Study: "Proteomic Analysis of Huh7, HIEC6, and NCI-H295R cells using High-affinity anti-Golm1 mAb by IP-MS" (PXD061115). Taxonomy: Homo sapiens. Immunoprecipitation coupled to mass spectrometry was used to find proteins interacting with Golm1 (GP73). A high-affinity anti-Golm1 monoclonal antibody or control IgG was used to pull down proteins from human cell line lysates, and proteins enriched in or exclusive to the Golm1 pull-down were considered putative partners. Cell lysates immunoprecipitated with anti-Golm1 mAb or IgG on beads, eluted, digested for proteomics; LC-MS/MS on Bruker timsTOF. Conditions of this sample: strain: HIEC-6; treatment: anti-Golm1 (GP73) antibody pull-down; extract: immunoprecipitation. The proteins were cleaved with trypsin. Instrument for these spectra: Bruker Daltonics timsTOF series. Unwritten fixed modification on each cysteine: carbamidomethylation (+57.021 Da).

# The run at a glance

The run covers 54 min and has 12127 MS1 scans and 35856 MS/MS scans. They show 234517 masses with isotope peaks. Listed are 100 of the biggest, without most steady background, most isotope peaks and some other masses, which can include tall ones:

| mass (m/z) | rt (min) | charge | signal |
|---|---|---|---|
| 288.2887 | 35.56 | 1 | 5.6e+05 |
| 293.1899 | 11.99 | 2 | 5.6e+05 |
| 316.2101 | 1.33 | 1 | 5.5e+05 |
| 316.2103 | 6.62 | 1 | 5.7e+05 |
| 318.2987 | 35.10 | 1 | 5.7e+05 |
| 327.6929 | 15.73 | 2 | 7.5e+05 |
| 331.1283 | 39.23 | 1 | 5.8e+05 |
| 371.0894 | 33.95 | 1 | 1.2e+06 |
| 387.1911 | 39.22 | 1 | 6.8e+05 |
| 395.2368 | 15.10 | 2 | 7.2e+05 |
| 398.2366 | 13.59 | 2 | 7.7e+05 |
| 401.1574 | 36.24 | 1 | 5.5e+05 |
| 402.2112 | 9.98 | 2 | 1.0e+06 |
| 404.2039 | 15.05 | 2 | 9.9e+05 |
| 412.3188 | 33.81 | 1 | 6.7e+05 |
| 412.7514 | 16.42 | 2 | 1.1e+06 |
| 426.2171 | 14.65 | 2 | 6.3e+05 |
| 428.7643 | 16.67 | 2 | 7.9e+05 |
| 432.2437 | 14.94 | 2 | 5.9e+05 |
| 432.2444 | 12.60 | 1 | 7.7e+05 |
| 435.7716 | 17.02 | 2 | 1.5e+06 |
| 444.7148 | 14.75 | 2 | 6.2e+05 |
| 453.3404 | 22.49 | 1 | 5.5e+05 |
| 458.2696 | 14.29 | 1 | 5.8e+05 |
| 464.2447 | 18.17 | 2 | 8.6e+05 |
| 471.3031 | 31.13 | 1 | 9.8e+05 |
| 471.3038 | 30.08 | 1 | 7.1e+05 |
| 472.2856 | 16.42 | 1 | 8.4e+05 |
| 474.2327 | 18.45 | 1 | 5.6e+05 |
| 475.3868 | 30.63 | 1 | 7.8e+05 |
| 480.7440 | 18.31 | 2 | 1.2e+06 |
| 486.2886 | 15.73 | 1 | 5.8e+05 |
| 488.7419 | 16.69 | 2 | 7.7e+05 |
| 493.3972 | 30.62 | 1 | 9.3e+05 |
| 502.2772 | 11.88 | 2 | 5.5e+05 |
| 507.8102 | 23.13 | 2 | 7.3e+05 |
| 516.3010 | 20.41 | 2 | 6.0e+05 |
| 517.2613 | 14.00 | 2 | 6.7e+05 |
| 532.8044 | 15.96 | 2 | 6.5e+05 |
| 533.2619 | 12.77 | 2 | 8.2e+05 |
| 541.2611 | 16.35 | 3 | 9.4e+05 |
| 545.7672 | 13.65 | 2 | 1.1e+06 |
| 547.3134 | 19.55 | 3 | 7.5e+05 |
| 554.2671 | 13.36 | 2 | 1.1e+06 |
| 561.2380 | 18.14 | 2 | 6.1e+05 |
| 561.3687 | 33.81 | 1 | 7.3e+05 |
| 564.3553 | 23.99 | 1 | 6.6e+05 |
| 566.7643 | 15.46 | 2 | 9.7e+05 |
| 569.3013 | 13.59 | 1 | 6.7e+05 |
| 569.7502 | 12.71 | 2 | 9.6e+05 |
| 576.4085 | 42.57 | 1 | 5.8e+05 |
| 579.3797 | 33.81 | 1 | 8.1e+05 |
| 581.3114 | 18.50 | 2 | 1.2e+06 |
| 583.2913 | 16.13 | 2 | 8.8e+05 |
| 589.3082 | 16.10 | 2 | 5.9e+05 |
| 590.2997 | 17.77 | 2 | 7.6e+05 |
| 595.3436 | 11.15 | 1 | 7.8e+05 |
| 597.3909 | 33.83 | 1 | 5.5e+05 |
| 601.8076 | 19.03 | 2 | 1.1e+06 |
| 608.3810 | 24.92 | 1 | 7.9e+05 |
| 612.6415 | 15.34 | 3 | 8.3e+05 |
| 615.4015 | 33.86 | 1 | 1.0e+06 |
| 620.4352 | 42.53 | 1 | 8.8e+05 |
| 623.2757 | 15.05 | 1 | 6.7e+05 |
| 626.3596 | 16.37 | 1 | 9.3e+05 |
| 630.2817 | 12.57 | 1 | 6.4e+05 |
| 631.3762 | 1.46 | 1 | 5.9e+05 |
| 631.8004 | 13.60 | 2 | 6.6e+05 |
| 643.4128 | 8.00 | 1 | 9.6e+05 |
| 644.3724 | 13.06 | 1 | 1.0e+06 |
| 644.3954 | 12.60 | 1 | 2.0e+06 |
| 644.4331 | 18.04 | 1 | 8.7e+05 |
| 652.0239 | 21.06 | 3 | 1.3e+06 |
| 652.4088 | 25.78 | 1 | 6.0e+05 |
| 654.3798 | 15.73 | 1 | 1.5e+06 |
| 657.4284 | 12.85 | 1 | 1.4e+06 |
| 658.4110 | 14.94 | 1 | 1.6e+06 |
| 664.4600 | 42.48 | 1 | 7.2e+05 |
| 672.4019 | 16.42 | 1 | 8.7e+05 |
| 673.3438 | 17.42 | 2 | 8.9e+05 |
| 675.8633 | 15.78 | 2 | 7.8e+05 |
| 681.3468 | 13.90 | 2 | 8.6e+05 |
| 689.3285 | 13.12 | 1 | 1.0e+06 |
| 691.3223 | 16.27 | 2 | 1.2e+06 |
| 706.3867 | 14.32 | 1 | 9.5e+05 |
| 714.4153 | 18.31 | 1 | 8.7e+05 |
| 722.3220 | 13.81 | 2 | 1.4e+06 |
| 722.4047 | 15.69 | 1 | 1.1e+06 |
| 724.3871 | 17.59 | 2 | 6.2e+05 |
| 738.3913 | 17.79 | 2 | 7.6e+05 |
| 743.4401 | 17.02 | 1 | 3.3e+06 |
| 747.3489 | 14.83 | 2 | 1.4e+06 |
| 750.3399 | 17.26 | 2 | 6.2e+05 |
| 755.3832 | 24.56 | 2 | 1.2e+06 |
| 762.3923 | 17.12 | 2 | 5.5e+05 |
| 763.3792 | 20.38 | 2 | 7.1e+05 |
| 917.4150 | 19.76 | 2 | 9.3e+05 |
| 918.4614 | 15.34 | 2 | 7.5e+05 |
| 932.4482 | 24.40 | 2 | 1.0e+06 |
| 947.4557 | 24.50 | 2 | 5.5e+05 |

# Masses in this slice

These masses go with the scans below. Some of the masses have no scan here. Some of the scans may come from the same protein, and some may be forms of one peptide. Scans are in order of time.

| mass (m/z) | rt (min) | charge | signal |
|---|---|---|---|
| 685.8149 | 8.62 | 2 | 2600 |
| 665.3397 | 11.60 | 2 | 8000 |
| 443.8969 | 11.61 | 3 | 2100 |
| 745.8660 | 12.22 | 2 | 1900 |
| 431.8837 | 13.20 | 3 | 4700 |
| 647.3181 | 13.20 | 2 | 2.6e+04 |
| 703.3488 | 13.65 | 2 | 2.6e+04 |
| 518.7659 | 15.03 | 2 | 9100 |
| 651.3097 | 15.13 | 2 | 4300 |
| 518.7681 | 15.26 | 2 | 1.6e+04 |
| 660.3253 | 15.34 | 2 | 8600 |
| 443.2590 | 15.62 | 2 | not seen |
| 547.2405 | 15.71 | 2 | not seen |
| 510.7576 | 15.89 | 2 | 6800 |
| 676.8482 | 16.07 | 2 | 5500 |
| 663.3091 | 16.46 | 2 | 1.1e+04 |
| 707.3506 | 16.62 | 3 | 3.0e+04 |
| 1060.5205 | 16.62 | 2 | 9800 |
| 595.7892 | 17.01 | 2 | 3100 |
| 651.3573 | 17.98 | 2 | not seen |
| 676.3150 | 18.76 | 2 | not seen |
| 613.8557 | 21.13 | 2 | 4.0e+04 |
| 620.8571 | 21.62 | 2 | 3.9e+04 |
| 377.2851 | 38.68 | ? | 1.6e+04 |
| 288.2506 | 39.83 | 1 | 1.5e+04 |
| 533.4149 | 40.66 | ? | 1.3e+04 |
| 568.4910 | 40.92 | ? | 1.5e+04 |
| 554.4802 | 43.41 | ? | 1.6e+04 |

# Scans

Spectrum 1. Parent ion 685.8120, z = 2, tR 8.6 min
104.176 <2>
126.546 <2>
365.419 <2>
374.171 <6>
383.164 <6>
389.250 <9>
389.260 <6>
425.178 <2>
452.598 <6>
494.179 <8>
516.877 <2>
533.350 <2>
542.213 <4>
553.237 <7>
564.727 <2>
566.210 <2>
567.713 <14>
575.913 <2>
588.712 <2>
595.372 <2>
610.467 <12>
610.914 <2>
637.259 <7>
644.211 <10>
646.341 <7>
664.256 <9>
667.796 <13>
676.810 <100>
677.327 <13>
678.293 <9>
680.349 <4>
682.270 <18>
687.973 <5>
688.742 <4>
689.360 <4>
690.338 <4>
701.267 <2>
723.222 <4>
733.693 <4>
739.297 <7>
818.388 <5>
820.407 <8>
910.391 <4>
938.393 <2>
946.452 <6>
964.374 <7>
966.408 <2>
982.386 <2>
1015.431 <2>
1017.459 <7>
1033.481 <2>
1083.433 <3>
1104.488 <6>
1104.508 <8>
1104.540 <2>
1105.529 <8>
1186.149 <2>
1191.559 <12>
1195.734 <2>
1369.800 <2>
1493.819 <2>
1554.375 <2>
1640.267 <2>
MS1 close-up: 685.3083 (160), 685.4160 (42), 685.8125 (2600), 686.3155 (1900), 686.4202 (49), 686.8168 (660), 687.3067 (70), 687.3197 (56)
Explained peaks:
mz,ion
676.810,precursor-18(2+)
682.270,b6
1191.559,y11
664.256,b6-18
389.250,y3
964.374,b9-18
553.237,b5
739.297,b7
946.452,y8
818.388,y7
542.213,b10(2+)
689.360,y6
1083.433,b10
425.178,b4
982.386,b9
1033.481,y9
1104.540,y10
Proposed peptide: [Acetyl]-HSASQEGQDTIR
Match confidence: 85%
Source protein: Filaggrin (FLG, P20930), a common contaminant

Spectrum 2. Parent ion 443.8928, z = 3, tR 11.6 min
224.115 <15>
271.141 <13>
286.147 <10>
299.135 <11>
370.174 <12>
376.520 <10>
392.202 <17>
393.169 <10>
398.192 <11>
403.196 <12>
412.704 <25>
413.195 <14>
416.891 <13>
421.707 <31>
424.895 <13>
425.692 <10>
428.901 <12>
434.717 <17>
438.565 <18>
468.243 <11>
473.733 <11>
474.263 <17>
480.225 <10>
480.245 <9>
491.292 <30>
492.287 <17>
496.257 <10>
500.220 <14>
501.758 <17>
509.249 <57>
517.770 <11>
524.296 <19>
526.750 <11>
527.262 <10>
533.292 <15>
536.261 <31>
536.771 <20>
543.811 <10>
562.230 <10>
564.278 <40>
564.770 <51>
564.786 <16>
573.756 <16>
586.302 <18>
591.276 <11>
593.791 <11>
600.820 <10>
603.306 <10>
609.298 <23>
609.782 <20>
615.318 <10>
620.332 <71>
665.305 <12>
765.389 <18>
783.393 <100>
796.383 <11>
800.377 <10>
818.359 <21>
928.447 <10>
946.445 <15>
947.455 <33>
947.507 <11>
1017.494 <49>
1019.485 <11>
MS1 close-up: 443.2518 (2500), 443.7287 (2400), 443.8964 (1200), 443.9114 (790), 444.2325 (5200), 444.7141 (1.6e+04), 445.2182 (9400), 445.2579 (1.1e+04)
Explained peaks:
mz,ion
783.393,y6
620.332,y5
509.249,y8(2+)
564.770,y9-17(2+)
1017.494,y8
564.278,y9-18(2+)
491.292,y4
765.389,y6-18
392.202,y6(2+)
474.263,y4-17
946.445,y7
271.141,internal AQA
473.733,y7(2+)
603.306,y5-17
928.447,y7-18
Proposed peptide: LAQAYYESTRK
Match confidence: 90%
Source protein: Filaggrin (FLG, P20930), a common contaminant

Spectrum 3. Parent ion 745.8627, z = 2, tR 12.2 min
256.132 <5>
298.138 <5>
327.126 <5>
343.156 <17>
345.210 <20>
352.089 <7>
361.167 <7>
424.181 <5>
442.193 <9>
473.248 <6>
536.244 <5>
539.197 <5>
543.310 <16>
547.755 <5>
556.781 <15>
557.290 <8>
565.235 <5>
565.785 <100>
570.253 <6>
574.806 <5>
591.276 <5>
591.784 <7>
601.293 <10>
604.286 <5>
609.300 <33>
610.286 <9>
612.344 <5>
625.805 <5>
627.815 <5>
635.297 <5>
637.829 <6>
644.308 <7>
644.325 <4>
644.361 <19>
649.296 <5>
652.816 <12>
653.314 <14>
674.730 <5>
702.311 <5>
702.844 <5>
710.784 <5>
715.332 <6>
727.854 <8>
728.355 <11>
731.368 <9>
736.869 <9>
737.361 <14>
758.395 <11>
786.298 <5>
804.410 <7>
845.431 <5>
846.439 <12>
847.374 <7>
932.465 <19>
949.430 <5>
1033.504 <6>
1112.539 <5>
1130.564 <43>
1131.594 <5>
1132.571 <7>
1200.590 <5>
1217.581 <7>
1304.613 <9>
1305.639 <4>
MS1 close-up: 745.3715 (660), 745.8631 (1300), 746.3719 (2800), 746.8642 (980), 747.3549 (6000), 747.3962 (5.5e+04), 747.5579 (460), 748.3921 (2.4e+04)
Explained peaks:
mz,ion
565.785,y11(2+)
1130.564,y11
609.300,y12(2+)
345.210,y3
644.361,y6
932.465,y9
343.156,b4-18
543.310,y5
556.781,y11-18(2+)
737.361,precursor-17(2+)
653.314,y13(2+)+i
652.816,y13(2+)
758.395,y7
1304.613,y13
736.869,precursor-18(2+)
361.167,b4
644.308,y13-17(2+)
847.374,b9
1217.581,y12
1033.504,y10
715.332,b8-18
845.431,y8
1112.539,y11-18
256.132,b3-18
Proposed peptide: SVSSPTSSNTPTPTK
Match confidence: 99%
Source protein: Cytospin-B (SPECC1, Q5M775)

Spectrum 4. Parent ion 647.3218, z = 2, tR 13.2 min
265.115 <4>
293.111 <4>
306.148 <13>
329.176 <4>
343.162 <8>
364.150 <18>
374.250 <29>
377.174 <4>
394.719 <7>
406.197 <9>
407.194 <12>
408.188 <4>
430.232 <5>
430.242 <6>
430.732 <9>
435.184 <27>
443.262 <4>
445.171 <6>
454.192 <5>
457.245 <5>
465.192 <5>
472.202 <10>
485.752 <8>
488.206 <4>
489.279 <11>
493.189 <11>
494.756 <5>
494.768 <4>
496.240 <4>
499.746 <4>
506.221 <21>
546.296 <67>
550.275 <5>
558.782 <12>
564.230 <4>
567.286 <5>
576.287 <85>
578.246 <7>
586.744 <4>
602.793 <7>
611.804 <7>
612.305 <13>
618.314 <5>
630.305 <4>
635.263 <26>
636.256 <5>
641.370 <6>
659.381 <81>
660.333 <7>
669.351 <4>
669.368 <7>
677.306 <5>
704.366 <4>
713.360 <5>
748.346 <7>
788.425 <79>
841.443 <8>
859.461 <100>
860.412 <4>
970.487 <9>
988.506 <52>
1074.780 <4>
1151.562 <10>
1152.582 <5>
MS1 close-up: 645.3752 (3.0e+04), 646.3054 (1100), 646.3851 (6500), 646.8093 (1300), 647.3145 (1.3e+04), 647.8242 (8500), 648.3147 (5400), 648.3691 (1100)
Explained peaks:
mz,ion
859.461,y8
576.287,y10(2+)
659.381,y6
788.425,y7
546.296,y5
988.506,y9
374.250,y3
435.184,b4
635.263,b6
506.221,b5
364.150,internal AYE
306.148,b3
407.194,a4
489.279,y4
493.189,internal YEAE
1151.562,y10
970.487,y9-18
485.752,y9-18(2+)
841.443,y8-18
748.346,b7
394.719,y7(2+)
611.804,y11(2+)
602.793,y11-18(2+)
641.370,y6-18
430.232,y8(2+)
567.286,y10-18(2+)
494.756,y9(2+)
488.206,b5-18
293.111,internal YE
265.115,internal YE-28
Proposed peptide: AAYEAELGDARK
Match confidence: 99%
Source protein: Prelamin-A/C (LMNA, P02545)

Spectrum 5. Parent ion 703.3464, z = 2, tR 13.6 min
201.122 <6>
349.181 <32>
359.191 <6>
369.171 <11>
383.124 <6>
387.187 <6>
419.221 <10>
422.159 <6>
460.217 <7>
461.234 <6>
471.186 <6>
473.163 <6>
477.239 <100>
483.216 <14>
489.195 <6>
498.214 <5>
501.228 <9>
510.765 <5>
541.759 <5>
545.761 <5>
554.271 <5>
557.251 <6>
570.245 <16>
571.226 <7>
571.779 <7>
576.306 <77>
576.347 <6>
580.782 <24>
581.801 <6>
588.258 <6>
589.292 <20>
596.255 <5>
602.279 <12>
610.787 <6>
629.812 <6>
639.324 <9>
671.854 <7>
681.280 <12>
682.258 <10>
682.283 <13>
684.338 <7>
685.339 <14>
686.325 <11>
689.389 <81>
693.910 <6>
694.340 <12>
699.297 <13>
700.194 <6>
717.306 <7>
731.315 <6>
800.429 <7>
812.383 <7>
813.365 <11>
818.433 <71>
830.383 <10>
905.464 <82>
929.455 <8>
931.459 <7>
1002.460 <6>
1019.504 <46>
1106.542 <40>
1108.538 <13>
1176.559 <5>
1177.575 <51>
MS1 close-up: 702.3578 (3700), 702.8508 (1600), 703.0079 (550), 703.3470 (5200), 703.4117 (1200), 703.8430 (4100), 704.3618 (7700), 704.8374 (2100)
Explained peaks:
mz,ion
477.239,y4
905.464,y8
689.389,y6
576.306,y5
818.433,y7
1177.575,y11
1019.504,y9
1106.542,y10
349.181,y3
580.782,y11-17(2+)
589.292,y11(2+)
570.245,b6-18
483.216,b5-18
699.297,b7-18
694.340,precursor-18(2+)
369.171,b4-18
813.365,b8-17
830.383,b8
501.228,b5
929.455,b9
812.383,b8-18
571.226,b6-17
460.217,y4-17
800.429,y7-18
717.306,b7
201.122,a2
588.258,b6
387.187,b4
629.812,y12-18(2+)
359.191,a4
Proposed peptide: EVASNSELVQSSR
Match confidence: 99%
Source protein: Keratin, type I cytoskeletal 16 (KRT16, P08779) (or a close relative), a common contaminant

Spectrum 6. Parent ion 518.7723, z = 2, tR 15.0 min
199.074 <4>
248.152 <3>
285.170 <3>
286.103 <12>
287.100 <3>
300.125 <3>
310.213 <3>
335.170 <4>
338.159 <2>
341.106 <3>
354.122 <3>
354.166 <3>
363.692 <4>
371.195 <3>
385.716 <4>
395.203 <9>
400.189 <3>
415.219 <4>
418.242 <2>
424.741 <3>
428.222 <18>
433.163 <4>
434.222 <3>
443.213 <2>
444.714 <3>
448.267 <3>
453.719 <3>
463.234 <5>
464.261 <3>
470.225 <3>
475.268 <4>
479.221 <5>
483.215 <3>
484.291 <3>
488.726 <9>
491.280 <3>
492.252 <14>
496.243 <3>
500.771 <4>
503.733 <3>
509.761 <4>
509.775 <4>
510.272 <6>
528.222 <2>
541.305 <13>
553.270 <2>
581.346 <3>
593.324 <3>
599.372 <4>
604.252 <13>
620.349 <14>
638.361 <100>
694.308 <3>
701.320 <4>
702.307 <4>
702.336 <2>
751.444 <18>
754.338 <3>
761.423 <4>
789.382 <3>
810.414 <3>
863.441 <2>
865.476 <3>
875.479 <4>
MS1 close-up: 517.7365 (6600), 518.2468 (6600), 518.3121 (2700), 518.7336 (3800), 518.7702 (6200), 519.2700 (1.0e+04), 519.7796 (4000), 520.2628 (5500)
Explained peaks:
mz,ion
638.361,y6
751.444,y7
428.222,y4
492.252,internal PISGH
620.349,y6-18
541.305,y5
286.103,b2
395.203,internal ISGH
479.221,b4-17
509.775,precursor-18(2+)
496.243,b4
424.741,y8-17(2+)
371.195,a3
865.476,y8
Proposed peptide: [Acetyl]-ENLPISGHK
Match confidence: 90%
Source protein: Filaggrin (FLG, P20930), a common contaminant

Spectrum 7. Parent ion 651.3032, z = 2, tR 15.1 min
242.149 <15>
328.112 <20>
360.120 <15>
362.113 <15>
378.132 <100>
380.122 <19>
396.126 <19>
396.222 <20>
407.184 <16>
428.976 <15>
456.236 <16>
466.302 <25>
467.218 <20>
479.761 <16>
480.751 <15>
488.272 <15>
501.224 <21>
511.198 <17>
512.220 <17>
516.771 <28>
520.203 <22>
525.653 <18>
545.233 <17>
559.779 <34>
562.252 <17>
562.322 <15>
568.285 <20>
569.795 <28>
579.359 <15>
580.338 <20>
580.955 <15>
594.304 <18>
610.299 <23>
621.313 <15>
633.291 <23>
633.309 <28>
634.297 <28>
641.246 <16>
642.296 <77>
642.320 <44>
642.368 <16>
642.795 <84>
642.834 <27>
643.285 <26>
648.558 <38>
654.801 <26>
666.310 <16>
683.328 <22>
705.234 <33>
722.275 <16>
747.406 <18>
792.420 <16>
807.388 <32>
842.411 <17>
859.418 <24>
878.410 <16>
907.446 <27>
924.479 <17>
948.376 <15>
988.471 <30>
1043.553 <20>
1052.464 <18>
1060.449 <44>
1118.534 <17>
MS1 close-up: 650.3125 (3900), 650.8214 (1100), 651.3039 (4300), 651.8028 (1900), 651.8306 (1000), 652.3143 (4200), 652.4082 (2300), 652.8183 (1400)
Explained peaks:
mz,ion
378.132,y3
642.795,precursor-17(2+)
642.296,precursor-18(2+)
1060.449,y9
559.779,b10-18(2+)
705.234,y6
907.446,b8-17
466.302,b4-17
328.112,internal PDD
580.338,b5-17
396.222,b7-18(2+)
924.479,b8
1118.534,b10-18
792.420,b7-17
242.149,b2
579.359,b5-18
360.120,y3-18
Proposed peptide: QILKNPDDPDM[Oxidation]
Match confidence: 30%
Source protein: Filaggrin (FLG, P20930), a common contaminant, if the peptide is right

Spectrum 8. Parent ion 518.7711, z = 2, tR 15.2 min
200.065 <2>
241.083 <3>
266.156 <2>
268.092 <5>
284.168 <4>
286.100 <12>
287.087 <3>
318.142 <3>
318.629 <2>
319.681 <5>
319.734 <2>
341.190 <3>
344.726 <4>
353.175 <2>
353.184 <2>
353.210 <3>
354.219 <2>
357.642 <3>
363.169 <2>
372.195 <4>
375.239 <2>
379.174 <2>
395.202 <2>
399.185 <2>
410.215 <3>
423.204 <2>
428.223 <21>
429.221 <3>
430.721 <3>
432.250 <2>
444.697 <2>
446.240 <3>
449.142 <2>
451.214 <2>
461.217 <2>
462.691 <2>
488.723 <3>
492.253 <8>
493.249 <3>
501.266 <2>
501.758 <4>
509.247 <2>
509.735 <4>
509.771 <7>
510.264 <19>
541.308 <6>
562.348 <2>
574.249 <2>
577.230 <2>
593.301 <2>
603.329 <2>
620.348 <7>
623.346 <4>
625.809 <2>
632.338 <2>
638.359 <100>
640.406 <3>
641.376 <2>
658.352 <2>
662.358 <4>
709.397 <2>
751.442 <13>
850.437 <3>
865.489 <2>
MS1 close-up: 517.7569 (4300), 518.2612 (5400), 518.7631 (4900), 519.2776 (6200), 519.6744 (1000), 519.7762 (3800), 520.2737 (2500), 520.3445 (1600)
The same precursor as scan 6 and at about the same time. Recurring here: scan 6's b2, y4, y5, y6, y7 and y8.
Explained peaks:
mz,ion
638.359,y6
428.223,y4
510.264,precursor-17(2+)
751.442,y7
286.100,b2
492.253,internal PISGH
620.348,y6-18
509.771,precursor-18(2+)
541.308,y5
268.092,b2-18
319.681,y6(2+)
284.168,y2
341.190,y3
410.215,y4-18
399.185,b3
865.489,y8
395.202,internal ISGH
Proposed peptide: [Acetyl]-ENLPISGHK
Match confidence: 85%
Source protein: Filaggrin (FLG, P20930), a common contaminant

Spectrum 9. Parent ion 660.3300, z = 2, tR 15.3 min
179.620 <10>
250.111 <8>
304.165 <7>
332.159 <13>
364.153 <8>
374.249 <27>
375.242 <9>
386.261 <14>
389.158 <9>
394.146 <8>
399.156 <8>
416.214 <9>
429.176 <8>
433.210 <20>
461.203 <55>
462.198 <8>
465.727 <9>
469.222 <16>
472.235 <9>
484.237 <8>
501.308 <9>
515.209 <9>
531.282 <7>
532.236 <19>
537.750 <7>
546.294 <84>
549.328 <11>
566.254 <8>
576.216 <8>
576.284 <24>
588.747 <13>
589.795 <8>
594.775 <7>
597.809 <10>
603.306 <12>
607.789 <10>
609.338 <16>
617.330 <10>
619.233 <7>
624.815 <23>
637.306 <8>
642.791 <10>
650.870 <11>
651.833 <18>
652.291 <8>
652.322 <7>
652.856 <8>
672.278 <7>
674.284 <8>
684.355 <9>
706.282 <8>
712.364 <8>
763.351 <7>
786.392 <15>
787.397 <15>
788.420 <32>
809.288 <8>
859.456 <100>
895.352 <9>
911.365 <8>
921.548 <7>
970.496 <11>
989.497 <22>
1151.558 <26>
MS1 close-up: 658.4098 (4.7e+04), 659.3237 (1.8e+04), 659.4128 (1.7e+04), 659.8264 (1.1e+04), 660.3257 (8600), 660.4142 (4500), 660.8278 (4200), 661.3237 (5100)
Against scan 4, the neutral mass is about 26.02 Da heavier. Recurring here: scan 4's y3, y5, y7, y8, y10 and y10(2+). Shifted by that mass: scan 4's b3 to 332.159, b4 to 461.203, b5 to 532.236.
Explained peaks:
mz,ion
859.456,y8
546.294,y5
461.203,b4
788.420,y7
374.249,y3
1151.558,y10
576.284,y10(2+)
532.236,b5
332.159,b3
970.496,y9-18
304.165,a3
Proposed peptide: [Delta:H(2)C(2)]-AAYEAELGDARK
Match confidence: 85%
Source protein: Prelamin-A/C (LMNA, P02545)

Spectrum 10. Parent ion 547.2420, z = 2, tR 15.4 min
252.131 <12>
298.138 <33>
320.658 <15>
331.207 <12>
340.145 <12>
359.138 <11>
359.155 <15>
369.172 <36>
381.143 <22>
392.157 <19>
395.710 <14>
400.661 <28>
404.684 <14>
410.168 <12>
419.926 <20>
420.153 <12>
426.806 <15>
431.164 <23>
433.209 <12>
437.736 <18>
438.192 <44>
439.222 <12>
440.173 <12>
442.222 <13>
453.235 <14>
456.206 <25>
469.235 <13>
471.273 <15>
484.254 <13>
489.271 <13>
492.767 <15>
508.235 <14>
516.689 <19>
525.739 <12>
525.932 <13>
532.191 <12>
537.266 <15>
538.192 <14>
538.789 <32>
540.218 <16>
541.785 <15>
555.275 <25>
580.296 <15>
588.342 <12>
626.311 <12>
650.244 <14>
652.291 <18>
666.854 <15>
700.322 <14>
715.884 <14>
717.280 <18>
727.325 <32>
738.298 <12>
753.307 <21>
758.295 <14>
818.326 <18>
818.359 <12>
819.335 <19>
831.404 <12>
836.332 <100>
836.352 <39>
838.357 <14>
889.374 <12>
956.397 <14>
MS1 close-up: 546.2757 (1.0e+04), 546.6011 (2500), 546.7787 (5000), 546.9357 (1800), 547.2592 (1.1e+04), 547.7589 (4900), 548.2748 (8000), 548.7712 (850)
Explained peaks:
mz,ion
836.352,y8
555.275,b6
381.143,y3
819.335,y8-18+i
818.326,y8-18
537.266,b6-18
956.397,b10-18
650.244,y6-18
626.311,b7
Proposed peptide: GSLPAEASCTT
Match confidence: 90%
Source protein: Isoform 2 of Synaptopodin (SYNPO, Q8N3V7-2)

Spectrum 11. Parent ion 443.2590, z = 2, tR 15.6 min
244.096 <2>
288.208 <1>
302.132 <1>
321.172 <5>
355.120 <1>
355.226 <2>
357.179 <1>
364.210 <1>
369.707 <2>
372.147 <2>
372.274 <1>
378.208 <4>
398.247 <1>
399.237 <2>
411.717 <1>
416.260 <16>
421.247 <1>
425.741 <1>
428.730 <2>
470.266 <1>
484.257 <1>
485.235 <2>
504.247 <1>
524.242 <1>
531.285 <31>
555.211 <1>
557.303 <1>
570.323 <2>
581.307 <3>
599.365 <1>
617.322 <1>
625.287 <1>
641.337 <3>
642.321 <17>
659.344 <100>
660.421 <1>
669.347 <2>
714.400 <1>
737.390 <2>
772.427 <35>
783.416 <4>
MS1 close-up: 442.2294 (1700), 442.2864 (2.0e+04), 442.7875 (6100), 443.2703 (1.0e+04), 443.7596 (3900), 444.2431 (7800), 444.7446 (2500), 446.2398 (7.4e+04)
Explained peaks:
mz,ion
659.344,y5
772.427,y6
531.285,y4
642.321,y5-17
416.260,y3
321.172,y5-18(2+)
378.208,y6-17(2+)
641.337,y5-18
372.147,internal QDQ
399.237,y3-17
485.235,internal LQDQ
398.247,y3-18
Proposed peptide: LLQDQLR
Match confidence: 99%
Source protein: Myosin phosphatase Rho-interacting protein (MPRIP, Q6WCQ1)

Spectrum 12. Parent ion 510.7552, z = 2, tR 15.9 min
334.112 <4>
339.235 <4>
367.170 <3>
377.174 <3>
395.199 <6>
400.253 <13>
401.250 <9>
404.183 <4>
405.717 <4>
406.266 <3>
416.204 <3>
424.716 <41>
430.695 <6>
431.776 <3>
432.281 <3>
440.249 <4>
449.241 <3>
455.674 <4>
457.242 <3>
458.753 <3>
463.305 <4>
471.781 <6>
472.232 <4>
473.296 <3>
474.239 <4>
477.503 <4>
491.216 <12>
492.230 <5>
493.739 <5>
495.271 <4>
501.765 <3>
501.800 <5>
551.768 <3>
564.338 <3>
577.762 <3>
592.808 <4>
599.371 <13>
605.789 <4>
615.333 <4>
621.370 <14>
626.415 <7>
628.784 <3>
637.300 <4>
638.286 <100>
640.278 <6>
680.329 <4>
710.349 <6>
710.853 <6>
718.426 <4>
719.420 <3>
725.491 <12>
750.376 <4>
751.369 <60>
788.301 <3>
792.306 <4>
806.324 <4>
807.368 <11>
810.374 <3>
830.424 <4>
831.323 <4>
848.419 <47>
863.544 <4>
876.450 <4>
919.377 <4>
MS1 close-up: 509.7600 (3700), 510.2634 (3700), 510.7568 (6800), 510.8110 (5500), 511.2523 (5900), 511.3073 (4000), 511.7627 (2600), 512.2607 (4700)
Explained peaks:
mz,ion
638.286,y5
751.369,y6
848.419,y7
424.716,y7(2+)
491.216,y4
404.183,y3
416.204,y7-17(2+)
Proposed peptide: TAPLFSNDR
Match confidence: 99%
Source protein: Ankyrin repeat and LEM domain-containing protein 2 (ANKLE2, Q86XL3)
Likely co-fragmented peptide: GTHVIIPVGK [z=2] - b4 395.199, y4 400.253, b6 621.370, y6 626.415, y7 725.491

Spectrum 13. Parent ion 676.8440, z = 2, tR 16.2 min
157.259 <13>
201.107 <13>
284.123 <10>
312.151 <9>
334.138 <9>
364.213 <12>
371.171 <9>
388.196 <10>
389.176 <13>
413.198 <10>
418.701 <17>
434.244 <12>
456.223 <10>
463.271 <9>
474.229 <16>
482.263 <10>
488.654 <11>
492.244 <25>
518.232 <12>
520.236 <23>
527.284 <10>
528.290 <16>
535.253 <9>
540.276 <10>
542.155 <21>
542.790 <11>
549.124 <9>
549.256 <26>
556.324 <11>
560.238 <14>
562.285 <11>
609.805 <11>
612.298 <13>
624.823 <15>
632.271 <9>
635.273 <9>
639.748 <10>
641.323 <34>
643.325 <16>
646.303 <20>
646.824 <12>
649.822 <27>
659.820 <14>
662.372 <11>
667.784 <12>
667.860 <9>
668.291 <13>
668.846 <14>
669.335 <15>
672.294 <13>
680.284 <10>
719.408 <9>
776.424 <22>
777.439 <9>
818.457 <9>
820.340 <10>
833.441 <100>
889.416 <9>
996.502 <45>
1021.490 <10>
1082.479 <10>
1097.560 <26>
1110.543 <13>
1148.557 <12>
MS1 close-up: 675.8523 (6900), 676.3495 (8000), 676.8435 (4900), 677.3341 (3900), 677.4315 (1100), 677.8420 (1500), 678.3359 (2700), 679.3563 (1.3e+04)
Explained peaks:
mz,ion
833.441,y9
996.502,y10
641.323,y13(2+)
1097.560,y11
492.244,a5
520.236,b5
776.424,y8
662.372,y6
540.276,y11-18(2+)
719.408,y7
Proposed peptide: APSTYGGGLSVSSR[Methyl]
Match confidence: 80%
Source protein: Keratin, type I cytoskeletal 16 (KRT16, P08779) (or a close relative), a common contaminant, if the peptide is right

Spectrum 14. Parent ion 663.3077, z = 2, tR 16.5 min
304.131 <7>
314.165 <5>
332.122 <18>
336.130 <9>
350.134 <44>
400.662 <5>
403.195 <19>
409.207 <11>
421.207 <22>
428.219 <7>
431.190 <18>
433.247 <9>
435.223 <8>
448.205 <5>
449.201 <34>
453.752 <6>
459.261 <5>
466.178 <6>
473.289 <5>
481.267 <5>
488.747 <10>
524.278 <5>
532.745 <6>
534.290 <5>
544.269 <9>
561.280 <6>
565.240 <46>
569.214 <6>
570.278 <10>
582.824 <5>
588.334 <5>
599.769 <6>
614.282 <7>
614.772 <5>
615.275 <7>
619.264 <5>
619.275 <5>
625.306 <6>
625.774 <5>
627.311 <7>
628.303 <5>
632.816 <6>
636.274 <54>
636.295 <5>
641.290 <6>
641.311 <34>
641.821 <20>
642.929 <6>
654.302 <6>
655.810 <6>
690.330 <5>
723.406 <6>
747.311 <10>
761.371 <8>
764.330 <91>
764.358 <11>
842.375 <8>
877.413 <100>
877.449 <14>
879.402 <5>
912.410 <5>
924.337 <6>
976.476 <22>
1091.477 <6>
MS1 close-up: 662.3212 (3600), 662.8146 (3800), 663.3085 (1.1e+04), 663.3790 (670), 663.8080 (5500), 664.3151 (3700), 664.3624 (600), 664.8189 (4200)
Explained peaks:
mz,ion
877.413,y7
764.330,y6
636.274,y5
565.240,y4
350.134,b3
449.201,b4
976.476,y8
421.207,a4
332.122,b3-18
431.190,b4-18
747.311,y6-17
488.747,y8(2+)
570.278,y9(2+)
544.269,b5-18
761.371,b7
654.302,precursor-18(2+)
561.280,y9-18(2+)
Proposed peptide: EGYVLQATCER
Match confidence: 99%
Source protein: Myosin phosphatase Rho-interacting protein (MPRIP, Q6WCQ1)

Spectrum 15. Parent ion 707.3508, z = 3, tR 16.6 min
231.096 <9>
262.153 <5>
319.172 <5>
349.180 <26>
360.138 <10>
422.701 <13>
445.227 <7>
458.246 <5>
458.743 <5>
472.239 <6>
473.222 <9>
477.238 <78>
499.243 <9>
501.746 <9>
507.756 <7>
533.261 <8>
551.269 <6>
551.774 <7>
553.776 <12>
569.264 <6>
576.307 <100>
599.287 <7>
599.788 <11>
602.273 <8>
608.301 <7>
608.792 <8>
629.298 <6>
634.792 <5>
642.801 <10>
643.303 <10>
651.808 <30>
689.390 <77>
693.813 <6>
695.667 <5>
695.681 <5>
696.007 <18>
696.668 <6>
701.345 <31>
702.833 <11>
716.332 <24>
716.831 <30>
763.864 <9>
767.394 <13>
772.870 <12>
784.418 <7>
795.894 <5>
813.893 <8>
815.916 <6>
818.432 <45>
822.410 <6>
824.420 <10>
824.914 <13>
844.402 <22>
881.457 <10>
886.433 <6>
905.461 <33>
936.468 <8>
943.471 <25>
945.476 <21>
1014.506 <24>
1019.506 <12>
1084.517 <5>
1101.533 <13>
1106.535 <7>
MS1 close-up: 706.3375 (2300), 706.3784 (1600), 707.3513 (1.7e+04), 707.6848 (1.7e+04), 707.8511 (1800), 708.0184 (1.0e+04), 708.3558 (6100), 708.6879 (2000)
Relative to scan 5, this peptide measures about 714.35 Da heavier. Shared peaks include that scan's y3, y4, y5, y6, y7, y8, y9 and y10. Shifted by that mass: that scan's b4 to 1101.533 (b10 here).
Explained peaks:
mz,ion
576.307,y5
477.238,y4
689.390,y6
818.432,y7
905.461,y8
701.345,precursor-18(3+)
716.831,b13(2+)+i
651.808,b12(2+)
349.180,y3
943.471,b8
716.332,b13(2+)
1014.506,b9
844.402,b7
945.476,y17(2+)
1101.533,b10
767.394,y14(2+)
422.701,b7(2+)
772.870,b14(2+)
553.776,y10(2+)
1019.506,y9
599.788,b11-17(2+)
824.420,y15(2+)
360.138,b3
643.303,b12-17(2+)
642.801,b12-18(2+)
473.222,b4
763.864,b14-18(2+)
231.096,b2
499.243,b9-17(2+)
501.746,y9-17(2+)
813.893,b15-17(2+)
936.468,y17-18(2+)
551.774,b10(2+)+i
599.287,b11-18(2+)
507.756,b9(2+)
445.227,a4
1106.535,y10
608.301,b11(2+)
822.410,b15(2+)
551.269,b10(2+)
472.239,b8(2+)
886.433,b16(2+)
1084.517,b10-17
262.153,y2
Proposed peptide: TEELNKEVASNSELVQSSR
Match confidence: 99%
Source protein: Keratin, type I cytoskeletal 16 (KRT16, P08779) (or a close relative), a common contaminant

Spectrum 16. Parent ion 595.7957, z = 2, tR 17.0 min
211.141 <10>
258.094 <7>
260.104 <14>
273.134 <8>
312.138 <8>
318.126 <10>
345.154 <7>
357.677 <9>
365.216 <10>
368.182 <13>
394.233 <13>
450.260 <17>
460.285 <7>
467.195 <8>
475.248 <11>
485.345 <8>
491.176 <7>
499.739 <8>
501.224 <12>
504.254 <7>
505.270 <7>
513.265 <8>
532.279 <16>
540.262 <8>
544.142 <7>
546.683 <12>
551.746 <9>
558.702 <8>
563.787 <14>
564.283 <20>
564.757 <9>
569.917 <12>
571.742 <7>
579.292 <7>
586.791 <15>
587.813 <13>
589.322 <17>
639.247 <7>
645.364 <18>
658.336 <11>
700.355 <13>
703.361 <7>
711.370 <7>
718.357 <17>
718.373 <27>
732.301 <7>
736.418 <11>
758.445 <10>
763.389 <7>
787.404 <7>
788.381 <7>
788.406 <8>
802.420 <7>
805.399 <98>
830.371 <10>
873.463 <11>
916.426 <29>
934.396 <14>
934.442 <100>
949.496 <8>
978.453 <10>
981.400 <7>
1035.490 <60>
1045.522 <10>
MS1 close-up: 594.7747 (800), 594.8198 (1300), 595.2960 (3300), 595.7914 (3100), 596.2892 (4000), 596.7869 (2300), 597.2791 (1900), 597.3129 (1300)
Explained peaks:
mz,ion
934.442,y8
805.399,y7
1035.490,y9
916.426,y8-18
718.373,y6
589.322,y5
586.791,precursor-18(2+)
700.355,y6-18
368.182,b3-18
830.371,b7
318.126,internal TES
460.285,y4
788.381,y7-17
Proposed peptide: [Acetyl]-ITESEEVVSR
Match confidence: 85%
Source protein: Prelamin-A/C (LMNA, P02545)

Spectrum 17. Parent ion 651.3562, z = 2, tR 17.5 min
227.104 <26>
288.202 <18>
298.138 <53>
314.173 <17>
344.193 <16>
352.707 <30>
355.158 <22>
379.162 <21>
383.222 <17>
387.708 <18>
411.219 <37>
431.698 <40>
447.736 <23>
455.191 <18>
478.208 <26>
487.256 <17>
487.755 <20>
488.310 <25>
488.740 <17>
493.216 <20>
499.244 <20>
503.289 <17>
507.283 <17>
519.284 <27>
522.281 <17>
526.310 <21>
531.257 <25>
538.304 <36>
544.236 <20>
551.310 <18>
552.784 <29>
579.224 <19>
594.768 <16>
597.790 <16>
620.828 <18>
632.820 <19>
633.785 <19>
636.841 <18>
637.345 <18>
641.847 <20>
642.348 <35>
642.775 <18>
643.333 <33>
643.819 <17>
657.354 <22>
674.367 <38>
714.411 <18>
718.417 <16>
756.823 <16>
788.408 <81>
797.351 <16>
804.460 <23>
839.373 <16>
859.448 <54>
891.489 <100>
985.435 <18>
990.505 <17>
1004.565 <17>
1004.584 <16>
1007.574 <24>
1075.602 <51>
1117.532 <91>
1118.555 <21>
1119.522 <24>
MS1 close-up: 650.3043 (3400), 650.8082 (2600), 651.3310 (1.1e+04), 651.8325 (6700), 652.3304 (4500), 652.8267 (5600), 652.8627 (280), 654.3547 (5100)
Explained peaks:
mz,ion
891.489,y8
298.138,b3
1075.602,y10
411.219,b4
538.304,y10(2+)
642.348,precursor-18(2+)
519.284,y4
227.104,b2
804.460,y7
1004.565,y9
Proposed peptide: [Delta:H(2)C(2)]-EAALSTALSEKR
Match confidence: 25%
Source protein: Prelamin-A/C (LMNA, P02545), if the peptide is right

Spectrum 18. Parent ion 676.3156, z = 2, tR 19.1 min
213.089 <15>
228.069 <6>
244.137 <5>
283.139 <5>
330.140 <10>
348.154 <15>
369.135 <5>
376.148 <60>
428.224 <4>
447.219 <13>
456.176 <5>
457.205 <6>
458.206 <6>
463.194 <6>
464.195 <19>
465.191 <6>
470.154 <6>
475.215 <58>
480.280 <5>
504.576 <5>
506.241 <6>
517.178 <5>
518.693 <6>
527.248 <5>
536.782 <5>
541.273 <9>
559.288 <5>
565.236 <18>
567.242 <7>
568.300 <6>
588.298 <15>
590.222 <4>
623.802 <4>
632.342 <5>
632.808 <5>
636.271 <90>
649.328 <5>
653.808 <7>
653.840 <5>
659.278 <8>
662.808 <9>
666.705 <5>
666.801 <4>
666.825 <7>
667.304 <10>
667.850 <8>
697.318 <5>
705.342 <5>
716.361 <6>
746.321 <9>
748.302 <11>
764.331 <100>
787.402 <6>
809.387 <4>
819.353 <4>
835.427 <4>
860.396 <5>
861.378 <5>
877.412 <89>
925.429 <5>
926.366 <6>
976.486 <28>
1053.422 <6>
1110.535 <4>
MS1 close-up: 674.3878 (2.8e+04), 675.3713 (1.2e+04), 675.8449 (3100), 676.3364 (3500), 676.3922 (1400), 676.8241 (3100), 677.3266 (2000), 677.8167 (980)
Relative to scan 14, this peptide measures about 26.02 Da heavier. Shared peaks include scan 14's y4, y5, y6, y7 and y8. Moved by the same mass: scan 14's b3 to 376.148, b4 to 475.215, b7 to 787.402.
Explained peaks:
mz,ion
764.331,y6
636.271,y5
877.412,y7
376.148,b3
475.215,b4
976.486,y8
464.195,y3
565.236,y4
213.089,b2
348.154,a3
588.298,b5
447.219,a4
667.304,precursor-18(2+)
746.321,y6-18
457.205,b4-18
716.361,b6
787.402,b7
860.396,y7-17
Proposed peptide: [Delta:H(2)C(2)]-EGYVLQATCER
Match confidence: 90%
Source protein: Myosin phosphatase Rho-interacting protein (MPRIP, Q6WCQ1)

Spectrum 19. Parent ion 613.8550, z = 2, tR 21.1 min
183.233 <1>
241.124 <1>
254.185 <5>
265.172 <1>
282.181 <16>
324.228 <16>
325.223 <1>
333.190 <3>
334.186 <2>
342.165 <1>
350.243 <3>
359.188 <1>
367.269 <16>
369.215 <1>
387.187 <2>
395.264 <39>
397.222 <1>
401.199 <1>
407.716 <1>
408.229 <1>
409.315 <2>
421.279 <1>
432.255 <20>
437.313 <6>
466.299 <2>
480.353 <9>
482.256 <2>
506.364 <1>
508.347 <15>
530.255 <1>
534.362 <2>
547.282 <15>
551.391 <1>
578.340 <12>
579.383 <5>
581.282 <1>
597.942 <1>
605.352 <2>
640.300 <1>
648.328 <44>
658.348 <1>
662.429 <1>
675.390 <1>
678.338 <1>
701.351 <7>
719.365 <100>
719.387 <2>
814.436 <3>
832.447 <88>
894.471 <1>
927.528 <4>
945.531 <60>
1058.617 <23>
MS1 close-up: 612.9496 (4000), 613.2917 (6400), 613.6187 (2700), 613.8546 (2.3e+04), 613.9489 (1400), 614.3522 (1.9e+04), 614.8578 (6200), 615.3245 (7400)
Explained peaks:
mz,ion
719.365,y7
832.447,y8
945.531,y9
648.328,y6
395.264,b4
1058.617,y10
432.255,y4
367.269,a4
282.181,b3
324.228,internal PIL
508.347,b5
547.282,y5
578.340,y11(2+)
480.353,a5
701.351,y7-18
437.313,internal PILI
254.185,a3
579.383,b6
927.528,y9-18
814.436,y8-18
333.190,y3
387.187,internal ATDV
401.199,internal IATD
551.391,a6
530.255,y5-17
Proposed peptide: APILIATDVASR
Match confidence: 99%
Source protein: Probable ATP-dependent RNA helicase DDX5 (DDX5, P17844) (or a close relative)

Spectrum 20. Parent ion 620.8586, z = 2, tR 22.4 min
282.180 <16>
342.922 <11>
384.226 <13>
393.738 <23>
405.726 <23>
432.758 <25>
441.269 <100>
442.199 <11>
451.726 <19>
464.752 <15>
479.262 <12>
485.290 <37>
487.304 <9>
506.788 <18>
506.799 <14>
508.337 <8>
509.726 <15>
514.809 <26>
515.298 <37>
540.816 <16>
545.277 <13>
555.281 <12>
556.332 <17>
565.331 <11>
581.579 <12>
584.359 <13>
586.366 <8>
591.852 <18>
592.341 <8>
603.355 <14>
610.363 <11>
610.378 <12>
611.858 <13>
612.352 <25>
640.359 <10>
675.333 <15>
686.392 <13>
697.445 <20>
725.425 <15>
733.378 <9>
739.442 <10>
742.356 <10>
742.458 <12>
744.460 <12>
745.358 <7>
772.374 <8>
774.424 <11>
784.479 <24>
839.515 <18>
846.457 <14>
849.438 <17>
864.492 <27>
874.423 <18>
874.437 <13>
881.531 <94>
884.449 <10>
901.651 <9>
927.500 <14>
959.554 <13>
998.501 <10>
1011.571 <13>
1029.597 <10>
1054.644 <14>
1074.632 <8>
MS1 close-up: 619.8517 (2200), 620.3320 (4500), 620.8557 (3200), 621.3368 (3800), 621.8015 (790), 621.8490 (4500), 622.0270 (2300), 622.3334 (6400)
Explained peaks: no ion series assigned
Proposed peptide: unknown

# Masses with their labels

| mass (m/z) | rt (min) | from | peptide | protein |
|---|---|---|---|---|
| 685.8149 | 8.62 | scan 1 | [Acetyl]-HSASQEGQDTIR | FLG, a contaminant |
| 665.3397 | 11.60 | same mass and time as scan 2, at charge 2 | LAQAYYESTRK | FLG, a contaminant |
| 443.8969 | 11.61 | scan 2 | LAQAYYESTRK | FLG, a contaminant |
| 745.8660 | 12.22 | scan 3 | SVSSPTSSNTPTPTK | SPECC1 |
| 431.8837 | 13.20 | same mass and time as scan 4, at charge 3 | AAYEAELGDARK | LMNA |
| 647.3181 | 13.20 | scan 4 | AAYEAELGDARK | LMNA |
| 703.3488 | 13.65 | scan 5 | EVASNSELVQSSR | KRT16 (or a close relative), a contaminant |
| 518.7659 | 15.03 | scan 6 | [Acetyl]-ENLPISGHK | FLG, a contaminant |
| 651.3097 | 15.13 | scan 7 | QILKNPDDPDM[Oxidation] (only a guess) | FLG, a contaminant, if the peptide is right |
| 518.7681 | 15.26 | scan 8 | [Acetyl]-ENLPISGHK | FLG, a contaminant |
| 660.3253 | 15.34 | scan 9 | [Delta:H(2)C(2)]-AAYEAELGDARK | LMNA |
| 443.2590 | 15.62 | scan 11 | LLQDQLR | MPRIP |
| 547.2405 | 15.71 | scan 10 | GSLPAEASCTT | SYNPO |
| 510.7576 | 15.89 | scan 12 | TAPLFSNDR | ANKLE2 |
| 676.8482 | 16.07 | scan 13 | APSTYGGGLSVSSR[Methyl] (uncertain) | KRT16 (or a close relative), a contaminant, if the peptide is right |
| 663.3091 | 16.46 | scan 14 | EGYVLQATCER | MPRIP |
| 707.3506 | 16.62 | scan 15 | TEELNKEVASNSELVQSSR | KRT16 (or a close relative), a contaminant |
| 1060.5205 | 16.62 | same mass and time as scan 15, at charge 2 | TEELNKEVASNSELVQSSR | KRT16 (or a close relative), a contaminant |
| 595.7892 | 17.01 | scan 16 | [Acetyl]-ITESEEVVSR | LMNA |
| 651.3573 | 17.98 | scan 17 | [Delta:H(2)C(2)]-EAALSTALSEKR (only a guess) | LMNA, if the peptide is right |
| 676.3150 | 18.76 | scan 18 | [Delta:H(2)C(2)]-EGYVLQATCER | MPRIP |
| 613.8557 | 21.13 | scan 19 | APILIATDVASR | DDX5 (or a close relative) |
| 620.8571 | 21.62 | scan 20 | no label | - |
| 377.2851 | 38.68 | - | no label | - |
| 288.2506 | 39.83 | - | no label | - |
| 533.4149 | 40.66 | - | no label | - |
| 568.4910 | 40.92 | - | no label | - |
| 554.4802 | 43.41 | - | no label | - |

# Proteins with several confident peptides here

- Scans 1, 2, 6 and 8: 3 peptides of Filaggrin (FLG, P20930), a common contaminant. These scans cover residues 81-100 and 506-517 of its 4061 residues. Scan 7 may belong here too.
- Scans 4, 9 and 16: 2 peptides of Prelamin-A/C (LMNA, P02545). These scans cover residues 63-72 and 79-90 of its 664 residues. Scan 17 may belong here too.
- Scans 5 and 15: 2 peptides of Keratin, type I cytoskeletal 16 (KRT16, P08779), a common contaminant. These scans cover residues 312-330 of its 473 residues. Scan 13 may belong here too.
- Scans 11, 14 and 18: 2 peptides of Myosin phosphatase Rho-interacting protein (MPRIP, Q6WCQ1). These scans cover residues 699-705 and 716-726 of its 1025 residues.